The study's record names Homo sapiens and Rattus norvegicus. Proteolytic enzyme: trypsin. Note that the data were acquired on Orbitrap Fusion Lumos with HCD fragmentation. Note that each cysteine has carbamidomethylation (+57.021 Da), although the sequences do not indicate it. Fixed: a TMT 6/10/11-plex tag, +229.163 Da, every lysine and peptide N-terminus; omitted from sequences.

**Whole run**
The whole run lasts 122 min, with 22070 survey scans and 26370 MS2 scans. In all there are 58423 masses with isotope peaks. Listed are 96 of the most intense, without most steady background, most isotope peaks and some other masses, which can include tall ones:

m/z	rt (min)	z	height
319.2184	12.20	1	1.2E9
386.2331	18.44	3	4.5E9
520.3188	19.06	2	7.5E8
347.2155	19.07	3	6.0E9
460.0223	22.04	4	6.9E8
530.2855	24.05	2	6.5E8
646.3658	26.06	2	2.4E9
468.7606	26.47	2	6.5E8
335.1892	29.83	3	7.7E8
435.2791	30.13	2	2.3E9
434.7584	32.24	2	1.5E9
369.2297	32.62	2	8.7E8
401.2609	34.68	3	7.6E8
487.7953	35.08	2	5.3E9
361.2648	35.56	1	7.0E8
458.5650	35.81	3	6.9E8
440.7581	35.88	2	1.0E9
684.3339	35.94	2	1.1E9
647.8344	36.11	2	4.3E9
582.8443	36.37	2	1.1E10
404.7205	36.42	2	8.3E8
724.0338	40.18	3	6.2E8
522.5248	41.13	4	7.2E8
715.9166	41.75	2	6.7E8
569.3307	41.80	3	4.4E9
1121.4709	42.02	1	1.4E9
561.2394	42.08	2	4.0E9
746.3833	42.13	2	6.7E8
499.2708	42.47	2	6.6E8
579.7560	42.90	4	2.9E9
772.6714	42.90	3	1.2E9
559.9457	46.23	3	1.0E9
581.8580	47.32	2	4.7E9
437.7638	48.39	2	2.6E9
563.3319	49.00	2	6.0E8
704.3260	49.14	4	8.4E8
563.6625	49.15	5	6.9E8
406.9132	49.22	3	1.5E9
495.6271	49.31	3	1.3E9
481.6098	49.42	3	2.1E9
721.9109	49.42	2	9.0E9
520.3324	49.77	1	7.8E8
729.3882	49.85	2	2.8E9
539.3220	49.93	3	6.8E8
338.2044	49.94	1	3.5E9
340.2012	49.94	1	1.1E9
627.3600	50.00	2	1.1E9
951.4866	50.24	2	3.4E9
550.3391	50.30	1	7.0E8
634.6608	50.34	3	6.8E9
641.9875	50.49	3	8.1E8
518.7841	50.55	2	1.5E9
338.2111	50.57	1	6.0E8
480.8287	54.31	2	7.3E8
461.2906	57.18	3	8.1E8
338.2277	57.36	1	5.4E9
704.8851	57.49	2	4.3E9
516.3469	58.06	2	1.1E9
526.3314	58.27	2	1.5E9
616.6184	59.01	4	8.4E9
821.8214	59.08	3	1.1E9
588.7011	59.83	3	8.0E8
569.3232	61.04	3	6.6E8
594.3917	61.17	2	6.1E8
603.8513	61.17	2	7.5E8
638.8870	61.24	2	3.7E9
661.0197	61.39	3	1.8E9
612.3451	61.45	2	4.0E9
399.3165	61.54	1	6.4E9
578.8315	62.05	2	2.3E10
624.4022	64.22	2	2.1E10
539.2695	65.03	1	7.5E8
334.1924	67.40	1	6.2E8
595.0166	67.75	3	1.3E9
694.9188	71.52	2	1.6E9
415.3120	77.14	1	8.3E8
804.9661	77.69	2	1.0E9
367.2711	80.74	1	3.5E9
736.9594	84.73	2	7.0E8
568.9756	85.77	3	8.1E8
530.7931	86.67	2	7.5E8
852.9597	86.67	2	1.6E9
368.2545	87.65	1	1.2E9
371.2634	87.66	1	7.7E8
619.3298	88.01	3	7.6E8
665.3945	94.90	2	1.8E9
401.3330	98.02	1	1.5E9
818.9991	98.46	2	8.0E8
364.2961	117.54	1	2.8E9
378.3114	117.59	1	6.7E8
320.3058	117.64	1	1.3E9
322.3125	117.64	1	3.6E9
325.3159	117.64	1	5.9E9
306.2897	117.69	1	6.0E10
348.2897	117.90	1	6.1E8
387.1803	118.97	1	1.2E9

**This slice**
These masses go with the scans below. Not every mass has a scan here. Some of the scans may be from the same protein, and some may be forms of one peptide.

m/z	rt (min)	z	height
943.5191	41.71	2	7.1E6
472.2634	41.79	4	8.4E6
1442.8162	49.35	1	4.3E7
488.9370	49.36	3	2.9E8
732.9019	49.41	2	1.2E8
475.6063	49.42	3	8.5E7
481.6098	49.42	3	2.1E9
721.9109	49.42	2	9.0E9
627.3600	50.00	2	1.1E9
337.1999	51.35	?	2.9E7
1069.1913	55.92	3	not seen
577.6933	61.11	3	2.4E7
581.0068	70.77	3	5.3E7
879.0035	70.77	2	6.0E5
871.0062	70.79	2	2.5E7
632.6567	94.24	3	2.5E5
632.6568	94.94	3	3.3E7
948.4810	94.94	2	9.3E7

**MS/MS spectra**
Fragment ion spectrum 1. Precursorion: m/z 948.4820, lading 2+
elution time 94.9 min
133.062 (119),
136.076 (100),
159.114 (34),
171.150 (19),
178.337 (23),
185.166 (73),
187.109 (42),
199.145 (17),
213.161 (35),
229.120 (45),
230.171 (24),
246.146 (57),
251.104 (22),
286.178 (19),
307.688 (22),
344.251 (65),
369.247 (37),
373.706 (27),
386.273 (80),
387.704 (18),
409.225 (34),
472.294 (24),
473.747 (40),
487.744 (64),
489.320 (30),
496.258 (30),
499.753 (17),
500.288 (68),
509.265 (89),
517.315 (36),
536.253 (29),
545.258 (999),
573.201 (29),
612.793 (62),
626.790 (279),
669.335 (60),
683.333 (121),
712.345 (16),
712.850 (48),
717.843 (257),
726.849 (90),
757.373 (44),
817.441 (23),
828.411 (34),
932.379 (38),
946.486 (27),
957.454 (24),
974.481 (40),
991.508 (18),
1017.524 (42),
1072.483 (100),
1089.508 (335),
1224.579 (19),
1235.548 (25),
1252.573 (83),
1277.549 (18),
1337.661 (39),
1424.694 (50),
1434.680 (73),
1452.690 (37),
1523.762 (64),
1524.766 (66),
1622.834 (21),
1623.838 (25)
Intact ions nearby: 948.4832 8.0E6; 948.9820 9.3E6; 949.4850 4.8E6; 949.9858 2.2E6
Marked peaks: 133.06: y1, 246.15: y2, 386.27: b1, 517.32: b2, 974.48: b6, 1089.51: b7, 545.26: b7^2, 1252.57: b8, 626.79: b8^2, 683.33: b9^2, 1452.69: b10, 726.85: b10^2, 229.12: y2-NH3, 500.29: b2-NH3, 757.37: b4-NH3, 828.41: b5-NH3, 957.45: b6-NH3, 1072.48: b7-NH3, 536.25: b7-H2O^2, 1235.55: b8-NH3, 1434.68: b10-H2O, 717.84: b10-H2O^2, 489.32: a2, 946.49: a6, 1224.58: a8, 1424.69: a10, 159.11: internal-SV-CO, 171.15: internal-VV-CO, 185.17: internal-VL-CO, 187.11: internal-SV, 199.15: internal-VV, 213.16: internal-VL, 286.18: internal-SVV, 573.20: internal-PCAED, 136.08: imm Y, 230.17: intact tag
Possible peptides:
1. RMPCAEDYLSVVLN [0.99]
Protein: Albumin (ALB, P02768, Homo sapiens)

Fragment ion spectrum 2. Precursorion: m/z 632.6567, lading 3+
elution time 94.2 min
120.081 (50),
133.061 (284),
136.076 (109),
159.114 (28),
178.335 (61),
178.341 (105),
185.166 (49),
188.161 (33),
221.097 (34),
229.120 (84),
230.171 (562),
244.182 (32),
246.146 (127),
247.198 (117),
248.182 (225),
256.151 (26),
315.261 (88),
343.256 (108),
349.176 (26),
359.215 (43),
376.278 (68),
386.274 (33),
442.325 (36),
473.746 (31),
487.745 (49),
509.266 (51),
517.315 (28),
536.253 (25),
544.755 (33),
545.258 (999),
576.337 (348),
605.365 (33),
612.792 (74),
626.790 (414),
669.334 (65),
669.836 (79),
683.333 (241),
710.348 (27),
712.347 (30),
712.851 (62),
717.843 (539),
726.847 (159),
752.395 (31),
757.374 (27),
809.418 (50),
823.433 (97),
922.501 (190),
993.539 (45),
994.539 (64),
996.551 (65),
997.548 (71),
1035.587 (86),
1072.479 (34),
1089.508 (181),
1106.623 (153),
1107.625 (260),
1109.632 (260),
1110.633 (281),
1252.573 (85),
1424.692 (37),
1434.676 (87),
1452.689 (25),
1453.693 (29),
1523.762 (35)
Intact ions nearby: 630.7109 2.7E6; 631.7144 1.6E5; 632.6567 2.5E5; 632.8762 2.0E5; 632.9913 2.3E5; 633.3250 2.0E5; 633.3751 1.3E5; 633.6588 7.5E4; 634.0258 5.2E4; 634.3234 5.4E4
Same neutral mass as scan 1, at another charge. The peaks in common include that scan's b7^2, b8, b8^2, b9^2, b10, b10^2, y1 and y2.
Marked peaks: 133.06: y1, 246.15: y2, 922.50: y8, 386.27: b1, 517.32: b2, 487.75: b6^2, 1089.51: b7, 545.26: b7^2, 1252.57: b8, 626.79: b8^2, 683.33: b9^2, 1452.69: b10, 726.85: b10^2, 229.12: y2-NH3, 757.37: b4-NH3, 1072.48: b7-NH3, 536.25: b7-H2O^2, 1434.68: b10-H2O, 717.84: b10-H2O^2, 1424.69: a10, 136.08: imm Y, 230.17: intact tag, 1453.69: b10 isotope
Possible peptides:
1. RMPCAEDYLSVVLN [0.99]
Protein: Albumin (ALB, P02768, Homo sapiens)

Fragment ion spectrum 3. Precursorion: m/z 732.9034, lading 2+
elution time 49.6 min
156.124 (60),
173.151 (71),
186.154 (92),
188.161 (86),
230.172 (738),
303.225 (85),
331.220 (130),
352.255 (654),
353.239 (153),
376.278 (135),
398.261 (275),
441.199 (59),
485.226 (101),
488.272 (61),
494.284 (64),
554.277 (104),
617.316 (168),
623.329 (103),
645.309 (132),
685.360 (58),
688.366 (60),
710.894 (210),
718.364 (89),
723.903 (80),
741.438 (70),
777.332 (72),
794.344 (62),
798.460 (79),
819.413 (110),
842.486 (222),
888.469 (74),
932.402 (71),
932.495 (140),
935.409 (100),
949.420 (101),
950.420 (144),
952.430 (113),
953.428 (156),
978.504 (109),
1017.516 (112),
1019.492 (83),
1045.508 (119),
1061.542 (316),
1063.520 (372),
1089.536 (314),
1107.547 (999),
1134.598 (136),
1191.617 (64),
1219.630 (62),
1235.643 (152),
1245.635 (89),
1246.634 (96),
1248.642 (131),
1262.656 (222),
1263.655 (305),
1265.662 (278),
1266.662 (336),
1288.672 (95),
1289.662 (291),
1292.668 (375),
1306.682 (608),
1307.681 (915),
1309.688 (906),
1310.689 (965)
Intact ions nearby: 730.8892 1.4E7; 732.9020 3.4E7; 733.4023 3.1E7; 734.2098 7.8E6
Marked peaks: 376.28: y1, 741.44: y4, 842.49: y5, 1134.60: y7, 331.22: b1, 494.28: b2, 623.33: b3, 1089.54: b7, 303.23: a1, 1061.54: a7, 723.90: precursor-H2O^2, 230.17: intact tag
Possible peptides:
1. TYETTLEK with a sodium ion in place of a proton (+21.982 Da) (unlocalised) [0.40]
Protein: Albumin (ALB, P02768, Homo sapiens), if the peptide is right

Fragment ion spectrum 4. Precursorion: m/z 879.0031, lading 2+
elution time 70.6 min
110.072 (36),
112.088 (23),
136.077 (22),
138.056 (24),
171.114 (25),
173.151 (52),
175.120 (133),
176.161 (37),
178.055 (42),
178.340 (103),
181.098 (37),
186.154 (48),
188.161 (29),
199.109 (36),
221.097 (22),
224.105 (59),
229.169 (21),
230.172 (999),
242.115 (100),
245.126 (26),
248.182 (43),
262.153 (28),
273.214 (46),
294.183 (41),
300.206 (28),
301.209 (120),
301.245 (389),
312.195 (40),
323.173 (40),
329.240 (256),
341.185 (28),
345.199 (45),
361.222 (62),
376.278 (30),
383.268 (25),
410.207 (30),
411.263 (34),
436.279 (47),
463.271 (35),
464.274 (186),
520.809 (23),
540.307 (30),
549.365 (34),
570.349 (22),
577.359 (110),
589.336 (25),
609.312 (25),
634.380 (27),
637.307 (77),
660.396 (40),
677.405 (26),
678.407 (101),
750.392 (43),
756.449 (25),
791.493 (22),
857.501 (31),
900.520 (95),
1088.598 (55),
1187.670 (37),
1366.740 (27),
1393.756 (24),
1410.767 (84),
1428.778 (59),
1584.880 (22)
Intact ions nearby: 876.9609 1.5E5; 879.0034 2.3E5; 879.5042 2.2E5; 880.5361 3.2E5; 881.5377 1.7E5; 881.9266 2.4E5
Marked peaks: 175.12: y1, 262.15: y2, 361.22: y3, 589.34: y5, 900.52: y8, 1088.60: y10, 1187.67: y11, 1428.78: y13, 329.24: b1, 570.35: b3, 756.45: b5, 857.50: b6, 245.13: y2-NH3, 1410.77: y13-H2O, 301.25: a1, 294.18: internal-PTL-H2O, 312.20: internal-PTL, 341.19: internal-P[Oxidation]QV, 411.26: internal-PTLV, 540.31: internal-PTLVE, 112.09: imm R-NH3, 230.17: intact tag
Possible peptides:
1. VP[Oxidation]QVSTPTLVEVSR [0.75]
Protein: Albumin (ALB, P02768, Homo sapiens), if the peptide is right

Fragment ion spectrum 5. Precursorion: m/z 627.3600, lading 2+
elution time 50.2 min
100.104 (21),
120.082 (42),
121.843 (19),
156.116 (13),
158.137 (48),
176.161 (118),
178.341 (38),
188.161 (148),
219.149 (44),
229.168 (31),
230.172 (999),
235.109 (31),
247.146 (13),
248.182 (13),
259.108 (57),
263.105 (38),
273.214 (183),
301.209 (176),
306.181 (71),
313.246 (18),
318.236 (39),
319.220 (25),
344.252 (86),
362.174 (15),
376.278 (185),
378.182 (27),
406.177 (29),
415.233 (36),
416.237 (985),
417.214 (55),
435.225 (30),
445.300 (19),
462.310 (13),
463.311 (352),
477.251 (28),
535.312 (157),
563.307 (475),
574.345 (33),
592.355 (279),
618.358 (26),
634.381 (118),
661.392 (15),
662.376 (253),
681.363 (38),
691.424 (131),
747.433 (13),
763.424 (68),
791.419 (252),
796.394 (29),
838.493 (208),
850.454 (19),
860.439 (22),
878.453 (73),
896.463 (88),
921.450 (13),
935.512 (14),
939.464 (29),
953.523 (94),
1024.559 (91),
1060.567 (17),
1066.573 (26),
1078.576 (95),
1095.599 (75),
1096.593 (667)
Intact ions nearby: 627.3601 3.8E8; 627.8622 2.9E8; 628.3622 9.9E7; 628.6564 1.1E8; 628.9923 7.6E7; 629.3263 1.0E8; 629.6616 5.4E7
Marked peaks: 376.28: y1, 463.31: y2, 592.36: y3, 691.42: y4, 838.49: y5, 953.52: y6, 301.21: b1, 416.24: b2, 563.31: b3, 662.38: b4, 791.42: b5, 878.45: b6, 445.30: y2-H2O, 574.35: y3-H2O, 935.51: y6-H2O, 860.44: b6-H2O, 273.21: a1, 535.31: a3, 634.38: a4, 763.42: a5, 850.45: a6, 618.36: precursor-H2O^2, 219.15: internal-FV-CO, 235.11: internal-DF-CO, 247.15: internal-FV, 263.11: internal-DF, 362.17: internal-DFV, 120.08: imm F, 230.17: intact tag
Possible peptides:
1. ADFVESK [0.99]
Protein: Albumin (ALB, P02768, Homo sapiens)

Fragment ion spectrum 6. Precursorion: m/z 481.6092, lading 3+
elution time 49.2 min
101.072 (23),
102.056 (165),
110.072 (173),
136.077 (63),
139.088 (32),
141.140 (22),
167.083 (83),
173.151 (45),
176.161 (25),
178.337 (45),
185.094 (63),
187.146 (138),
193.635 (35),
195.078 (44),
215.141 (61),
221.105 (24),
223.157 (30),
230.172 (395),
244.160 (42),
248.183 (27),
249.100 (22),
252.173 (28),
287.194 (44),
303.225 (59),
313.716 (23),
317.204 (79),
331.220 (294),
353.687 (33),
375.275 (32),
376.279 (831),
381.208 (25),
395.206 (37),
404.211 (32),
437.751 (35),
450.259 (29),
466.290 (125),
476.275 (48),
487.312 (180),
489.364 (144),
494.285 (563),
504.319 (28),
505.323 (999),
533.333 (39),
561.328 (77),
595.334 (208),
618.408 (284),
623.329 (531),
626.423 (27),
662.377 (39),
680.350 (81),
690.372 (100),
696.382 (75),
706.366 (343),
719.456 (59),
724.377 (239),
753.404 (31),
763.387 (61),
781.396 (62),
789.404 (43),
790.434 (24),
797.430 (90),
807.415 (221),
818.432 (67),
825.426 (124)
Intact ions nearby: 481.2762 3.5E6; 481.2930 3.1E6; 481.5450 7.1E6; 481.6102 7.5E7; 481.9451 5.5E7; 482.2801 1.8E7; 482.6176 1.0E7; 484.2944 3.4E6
Marked peaks: 376.28: y1, 505.32: y2, 618.41: y3, 719.46: y4, 331.22: b1, 494.29: b2, 623.33: b3, 724.38: b4, 825.43: b5, 487.31: y2-H2O, 244.16: y2-H2O^2, 476.28: b2-H2O, 706.37: b4-H2O, 807.42: b5-H2O, 303.23: a1, 466.29: a2, 595.33: a3, 696.38: a4, 797.43: a5, 187.15: internal-TL-CO, 215.14: internal-TL, 102.06: imm E, 136.08: imm Y, 230.17: intact tag
Possible peptides:
1. TYETTLEK [0.99]
Protein: Albumin (ALB, P02768, Homo sapiens)
Another precursor seems to contribute: SPFEQHIK, charge 3, m/z 481.95; its peaks: 489.36: y2, 561.33: b3, 626.42: y3, 690.37: b4, 818.43: b5

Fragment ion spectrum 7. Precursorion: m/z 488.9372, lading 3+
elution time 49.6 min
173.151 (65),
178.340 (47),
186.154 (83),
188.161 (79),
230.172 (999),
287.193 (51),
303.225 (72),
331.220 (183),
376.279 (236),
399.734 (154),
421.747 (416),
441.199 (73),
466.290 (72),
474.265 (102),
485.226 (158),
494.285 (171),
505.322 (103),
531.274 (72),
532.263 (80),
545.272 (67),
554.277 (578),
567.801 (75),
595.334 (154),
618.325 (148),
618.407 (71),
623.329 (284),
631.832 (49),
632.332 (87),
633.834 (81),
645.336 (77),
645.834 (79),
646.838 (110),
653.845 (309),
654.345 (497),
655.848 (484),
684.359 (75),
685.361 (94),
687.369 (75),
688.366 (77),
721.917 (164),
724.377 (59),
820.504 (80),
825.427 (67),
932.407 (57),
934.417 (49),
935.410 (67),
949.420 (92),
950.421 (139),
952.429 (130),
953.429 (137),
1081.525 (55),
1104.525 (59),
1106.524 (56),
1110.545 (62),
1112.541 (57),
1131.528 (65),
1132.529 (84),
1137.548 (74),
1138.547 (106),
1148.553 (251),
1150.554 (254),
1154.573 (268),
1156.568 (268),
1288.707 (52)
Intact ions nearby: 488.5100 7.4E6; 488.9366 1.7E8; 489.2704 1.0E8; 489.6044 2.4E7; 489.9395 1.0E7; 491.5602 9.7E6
Relative to scan 6, the neutral mass is about 21.98 Da heavier. Shared peaks include that scan's b1, b2, b3, b4, b5 and y1.
Marked peaks: 376.28: y1, 421.75: y5^2, 567.80: y7^2, 331.22: b1, 494.29: b2, 623.33: b3, 724.38: b4, 825.43: b5, 303.23: a1, 466.29: a2, 595.33: a3, 230.17: intact tag
Possible peptides:
1. TYETTLEK and a sodium ion in place of a proton (+21.982 Da), position not fixed by the fragments [0.90]
Protein: Albumin (ALB, P02768, Homo sapiens)

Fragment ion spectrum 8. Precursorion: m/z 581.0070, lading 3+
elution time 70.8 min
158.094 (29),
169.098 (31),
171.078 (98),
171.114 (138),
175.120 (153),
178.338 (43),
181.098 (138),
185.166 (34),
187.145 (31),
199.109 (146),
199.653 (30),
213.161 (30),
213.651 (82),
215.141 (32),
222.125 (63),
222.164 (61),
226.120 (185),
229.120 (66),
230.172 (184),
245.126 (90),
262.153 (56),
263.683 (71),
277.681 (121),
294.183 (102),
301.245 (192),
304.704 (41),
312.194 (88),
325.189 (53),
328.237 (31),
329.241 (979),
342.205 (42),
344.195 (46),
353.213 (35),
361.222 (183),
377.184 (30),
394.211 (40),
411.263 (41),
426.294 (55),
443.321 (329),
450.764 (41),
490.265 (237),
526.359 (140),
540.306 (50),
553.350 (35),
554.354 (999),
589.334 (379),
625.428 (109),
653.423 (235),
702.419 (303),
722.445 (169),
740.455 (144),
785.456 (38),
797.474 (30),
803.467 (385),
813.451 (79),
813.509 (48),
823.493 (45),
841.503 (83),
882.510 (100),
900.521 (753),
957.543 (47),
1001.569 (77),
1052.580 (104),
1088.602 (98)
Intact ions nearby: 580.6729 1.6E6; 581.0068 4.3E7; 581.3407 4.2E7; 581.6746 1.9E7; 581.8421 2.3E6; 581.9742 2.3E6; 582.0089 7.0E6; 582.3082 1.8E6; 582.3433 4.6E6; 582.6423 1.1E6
Marked peaks: 175.12: y1, 262.15: y2, 361.22: y3, 490.27: y4, 589.33: y5, 702.42: y6, 803.47: y7, 900.52: y8, 450.76: y8^2, 1001.57: y9, 1088.60: y10, 329.24: b1, 426.29: b2, 554.35: b3, 653.42: b4, 740.46: b5, 841.50: b6, 158.09: y1-NH3, 245.13: y2-NH3, 344.20: y3-NH3, 785.46: y7-H2O, 882.51: y8-H2O, 722.45: b5-H2O, 823.49: b6-H2O, 301.25: a1, 526.36: a3, 625.43: a4, 813.51: a6, 171.11: internal-TP-CO, 181.10: internal-TP-H2O, 185.17: internal-LV-CO, 187.15: internal-TL-CO, 199.11: internal-TP, 213.16: internal-LV, 215.14: internal-TL, 226.12: internal-PQ, 229.12: internal-VE, 294.18: internal-PTL-H2O, 312.19: internal-PTL, 325.19: internal-PQV, 342.21: internal-LVE, 411.26: internal-PTLV, 540.31: internal-PTLVE, 230.17: intact tag
Possible peptides:
1. VPQVSTPTLVEVSR [0.99]
Protein: Albumin (ALB, P02768, Homo sapiens)

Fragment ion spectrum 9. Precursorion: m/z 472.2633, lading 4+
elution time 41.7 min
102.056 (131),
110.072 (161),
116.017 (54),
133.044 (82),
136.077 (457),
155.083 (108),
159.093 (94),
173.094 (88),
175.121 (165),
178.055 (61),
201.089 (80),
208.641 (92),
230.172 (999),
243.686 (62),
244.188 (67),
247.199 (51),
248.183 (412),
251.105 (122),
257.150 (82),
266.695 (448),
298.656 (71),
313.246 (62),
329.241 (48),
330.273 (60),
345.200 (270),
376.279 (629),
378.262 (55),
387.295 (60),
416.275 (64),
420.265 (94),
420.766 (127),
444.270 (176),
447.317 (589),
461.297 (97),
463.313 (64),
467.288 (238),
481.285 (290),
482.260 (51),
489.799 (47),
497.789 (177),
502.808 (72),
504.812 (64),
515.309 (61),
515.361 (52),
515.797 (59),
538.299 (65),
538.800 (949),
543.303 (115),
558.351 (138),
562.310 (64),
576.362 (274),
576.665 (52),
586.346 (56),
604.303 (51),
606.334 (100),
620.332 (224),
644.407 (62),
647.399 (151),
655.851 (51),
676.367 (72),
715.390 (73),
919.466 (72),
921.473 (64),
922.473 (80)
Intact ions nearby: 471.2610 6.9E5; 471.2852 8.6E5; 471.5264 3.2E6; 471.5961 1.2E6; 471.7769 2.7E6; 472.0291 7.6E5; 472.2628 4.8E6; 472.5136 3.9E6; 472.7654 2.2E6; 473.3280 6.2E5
Marked peaks: 376.28: y1, 447.32: y2, 576.36: y3, 647.40: y4, 345.20: b1, 444.27: b2, 604.30: b3, 481.29: b4^2, 538.80: b5^2, 620.33: b6^2, 655.85: b7^2, 558.35: y3-H2O, 416.28: a2, 173.09: internal-AE-CO, 201.09: internal-AE, 102.06: imm E, 133.04: imm C(cam), 136.08: imm Y, 230.17: intact tag
Possible peptides:
1. DVCKN[Deamidated]YAEAK [0.99]
Protein: Albumin (ALB, P02768, Homo sapiens)

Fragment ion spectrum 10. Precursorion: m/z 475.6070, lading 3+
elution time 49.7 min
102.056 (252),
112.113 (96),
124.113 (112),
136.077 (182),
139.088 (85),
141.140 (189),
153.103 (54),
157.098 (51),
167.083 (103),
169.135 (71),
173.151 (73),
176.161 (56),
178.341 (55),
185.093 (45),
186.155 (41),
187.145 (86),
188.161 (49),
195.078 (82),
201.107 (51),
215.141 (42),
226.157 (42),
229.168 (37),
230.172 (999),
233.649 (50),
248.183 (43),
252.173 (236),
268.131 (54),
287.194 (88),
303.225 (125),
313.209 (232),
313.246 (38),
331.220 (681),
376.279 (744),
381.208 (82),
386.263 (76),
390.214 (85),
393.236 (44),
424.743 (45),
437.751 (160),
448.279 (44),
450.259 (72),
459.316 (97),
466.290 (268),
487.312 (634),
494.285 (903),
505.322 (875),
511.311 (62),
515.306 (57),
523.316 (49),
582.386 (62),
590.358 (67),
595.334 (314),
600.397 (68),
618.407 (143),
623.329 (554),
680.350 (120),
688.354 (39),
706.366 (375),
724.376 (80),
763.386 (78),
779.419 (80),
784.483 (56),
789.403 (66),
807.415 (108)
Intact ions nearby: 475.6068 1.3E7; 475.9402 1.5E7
Marked peaks: nothing assigned
Possible peptides: not identified

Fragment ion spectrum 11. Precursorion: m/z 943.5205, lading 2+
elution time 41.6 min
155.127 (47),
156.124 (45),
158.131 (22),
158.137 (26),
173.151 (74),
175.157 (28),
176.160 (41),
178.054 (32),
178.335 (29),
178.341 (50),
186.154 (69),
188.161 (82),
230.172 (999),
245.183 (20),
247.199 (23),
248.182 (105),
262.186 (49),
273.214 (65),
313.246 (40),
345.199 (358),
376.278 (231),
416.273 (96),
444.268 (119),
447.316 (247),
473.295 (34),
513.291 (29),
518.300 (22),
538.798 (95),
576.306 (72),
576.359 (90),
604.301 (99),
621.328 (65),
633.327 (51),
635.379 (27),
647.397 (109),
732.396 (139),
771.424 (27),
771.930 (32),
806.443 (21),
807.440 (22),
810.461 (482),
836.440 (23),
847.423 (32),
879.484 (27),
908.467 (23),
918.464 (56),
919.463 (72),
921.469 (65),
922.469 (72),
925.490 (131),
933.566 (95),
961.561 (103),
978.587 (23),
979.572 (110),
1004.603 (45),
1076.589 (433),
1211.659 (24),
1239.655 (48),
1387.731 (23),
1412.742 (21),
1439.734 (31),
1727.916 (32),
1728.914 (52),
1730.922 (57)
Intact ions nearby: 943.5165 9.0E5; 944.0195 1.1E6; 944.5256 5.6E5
Same neutral mass as scan 9, in a different charge state and at about the same time. Shared peaks include that scan's b1, b2, b3, b5^2, y1, y2, y3 and y4.
Marked peaks: 376.28: y1, 447.32: y2, 576.36: y3, 647.40: y4, 810.46: y5, 925.49: y6, 771.42: y9^2, 345.20: b1, 444.27: b2, 604.30: b3, 961.56: b4, 1076.59: b5, 538.80: b5^2, 1239.66: b6, 1439.73: b8, 908.47: y6-NH3, 416.27: a2, 576.31: a3, 933.57: a4, 1211.66: a6, 473.30: internal-KN[Deamidated], 518.30: internal-CK, 633.33: internal-CKN[Deamidated], 732.40: internal-VCKN[Deamidated], 230.17: intact tag, 771.93: y9^2 isotope
Possible peptides:
1. DVCKN[Deamidated]YAEAK [0.99]
Protein: Albumin (ALB, P02768, Homo sapiens)

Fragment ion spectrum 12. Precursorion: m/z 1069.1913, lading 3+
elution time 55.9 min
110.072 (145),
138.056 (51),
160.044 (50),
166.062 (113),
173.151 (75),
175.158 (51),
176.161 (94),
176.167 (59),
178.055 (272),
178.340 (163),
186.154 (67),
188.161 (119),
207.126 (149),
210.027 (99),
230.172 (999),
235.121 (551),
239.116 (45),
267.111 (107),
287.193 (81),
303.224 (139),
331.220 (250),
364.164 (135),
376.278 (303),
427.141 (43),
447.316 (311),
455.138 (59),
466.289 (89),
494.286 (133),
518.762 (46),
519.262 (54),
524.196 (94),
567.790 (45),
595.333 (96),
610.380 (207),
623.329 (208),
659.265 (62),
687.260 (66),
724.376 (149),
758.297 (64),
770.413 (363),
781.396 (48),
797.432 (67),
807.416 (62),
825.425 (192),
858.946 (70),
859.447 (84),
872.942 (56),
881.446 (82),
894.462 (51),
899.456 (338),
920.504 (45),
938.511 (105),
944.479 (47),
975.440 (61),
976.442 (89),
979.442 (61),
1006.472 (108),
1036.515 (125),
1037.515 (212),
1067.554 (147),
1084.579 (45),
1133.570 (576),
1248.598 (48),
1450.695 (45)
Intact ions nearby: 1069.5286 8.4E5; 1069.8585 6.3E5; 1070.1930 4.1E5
Against scan 6, this peptide measures about 1762.75 Da heavier. Recurring here: that scan's b1, b2, b3, b4, b5 and y1.
Marked peaks: 376.28: y1, 447.32: y2, 610.38: y3, 770.41: y4, 899.46: y5, 1036.52: y6, 518.76: y6^2, 1133.57: y7, 1248.60: y8, 331.22: b1, 494.29: b2, 623.33: b3, 724.38: b4, 825.43: b5, 938.51: b6, 1067.55: b7, 872.94: b10^2, 881.45: y5-H2O, 807.42: b5-H2O, 920.50: b6-H2O, 303.22: a1, 466.29: a2, 595.33: a3, 797.43: a5, 207.13: internal-PH-CO, 235.12: internal-PH, 239.12: internal-HE-CO, 267.11: internal-HE, 364.16: internal-PHE, 427.14: internal-HEC, 524.20: internal-PHEC, 687.26: internal-PHECY, 758.30: internal-PHECYA, 110.07: imm H, 230.17: intact tag, 519.26: y6^2 isotope
Possible peptides:
1. TYETTLEKCCAAADPHECYAK [0.99]
Protein: Albumin (ALB, P02768, Homo sapiens)

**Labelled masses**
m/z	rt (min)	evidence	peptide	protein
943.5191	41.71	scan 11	DVCKN[Deamidated]YAEAK	ALB
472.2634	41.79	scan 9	DVCKN[Deamidated]YAEAK	ALB
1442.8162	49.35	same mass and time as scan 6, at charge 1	TYETTLEK	ALB
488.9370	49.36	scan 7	TYETTLEK with a sodium ion in place of a proton (+21.982 Da); the site is not settled	ALB
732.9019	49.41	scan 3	TYETTLEK with a sodium ion in place of a proton (+21.982 Da) (unlocalised) (only a guess)	ALB, if the peptide is right
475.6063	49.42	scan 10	unlabelled	-
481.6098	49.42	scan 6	TYETTLEK	ALB
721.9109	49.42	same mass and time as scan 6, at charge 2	TYETTLEK	ALB
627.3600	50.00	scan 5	ADFVESK	ALB
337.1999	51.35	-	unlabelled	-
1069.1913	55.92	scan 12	TYETTLEKCCAAADPHECYAK	ALB
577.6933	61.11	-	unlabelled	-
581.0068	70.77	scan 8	VPQVSTPTLVEVSR	ALB
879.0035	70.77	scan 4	VP[Oxidation]QVSTPTLVEVSR (uncertain)	ALB, if the peptide is right
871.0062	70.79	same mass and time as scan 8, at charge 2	VPQVSTPTLVEVSR	ALB
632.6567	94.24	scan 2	RMPCAEDYLSVVLN	ALB
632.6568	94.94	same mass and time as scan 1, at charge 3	RMPCAEDYLSVVLN	ALB
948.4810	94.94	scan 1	RMPCAEDYLSVVLN	ALB

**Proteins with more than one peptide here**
- Scans 1, 2, 5, 6, 7, 8, 9, 11 and 12: 6 peptides of Albumin (ALB, P02768, Homo sapiens). These scans cover residues 331-347, 376-396, 439-452 and 469-482 of its 609 residues. Scans 3 and 4 may belong here too.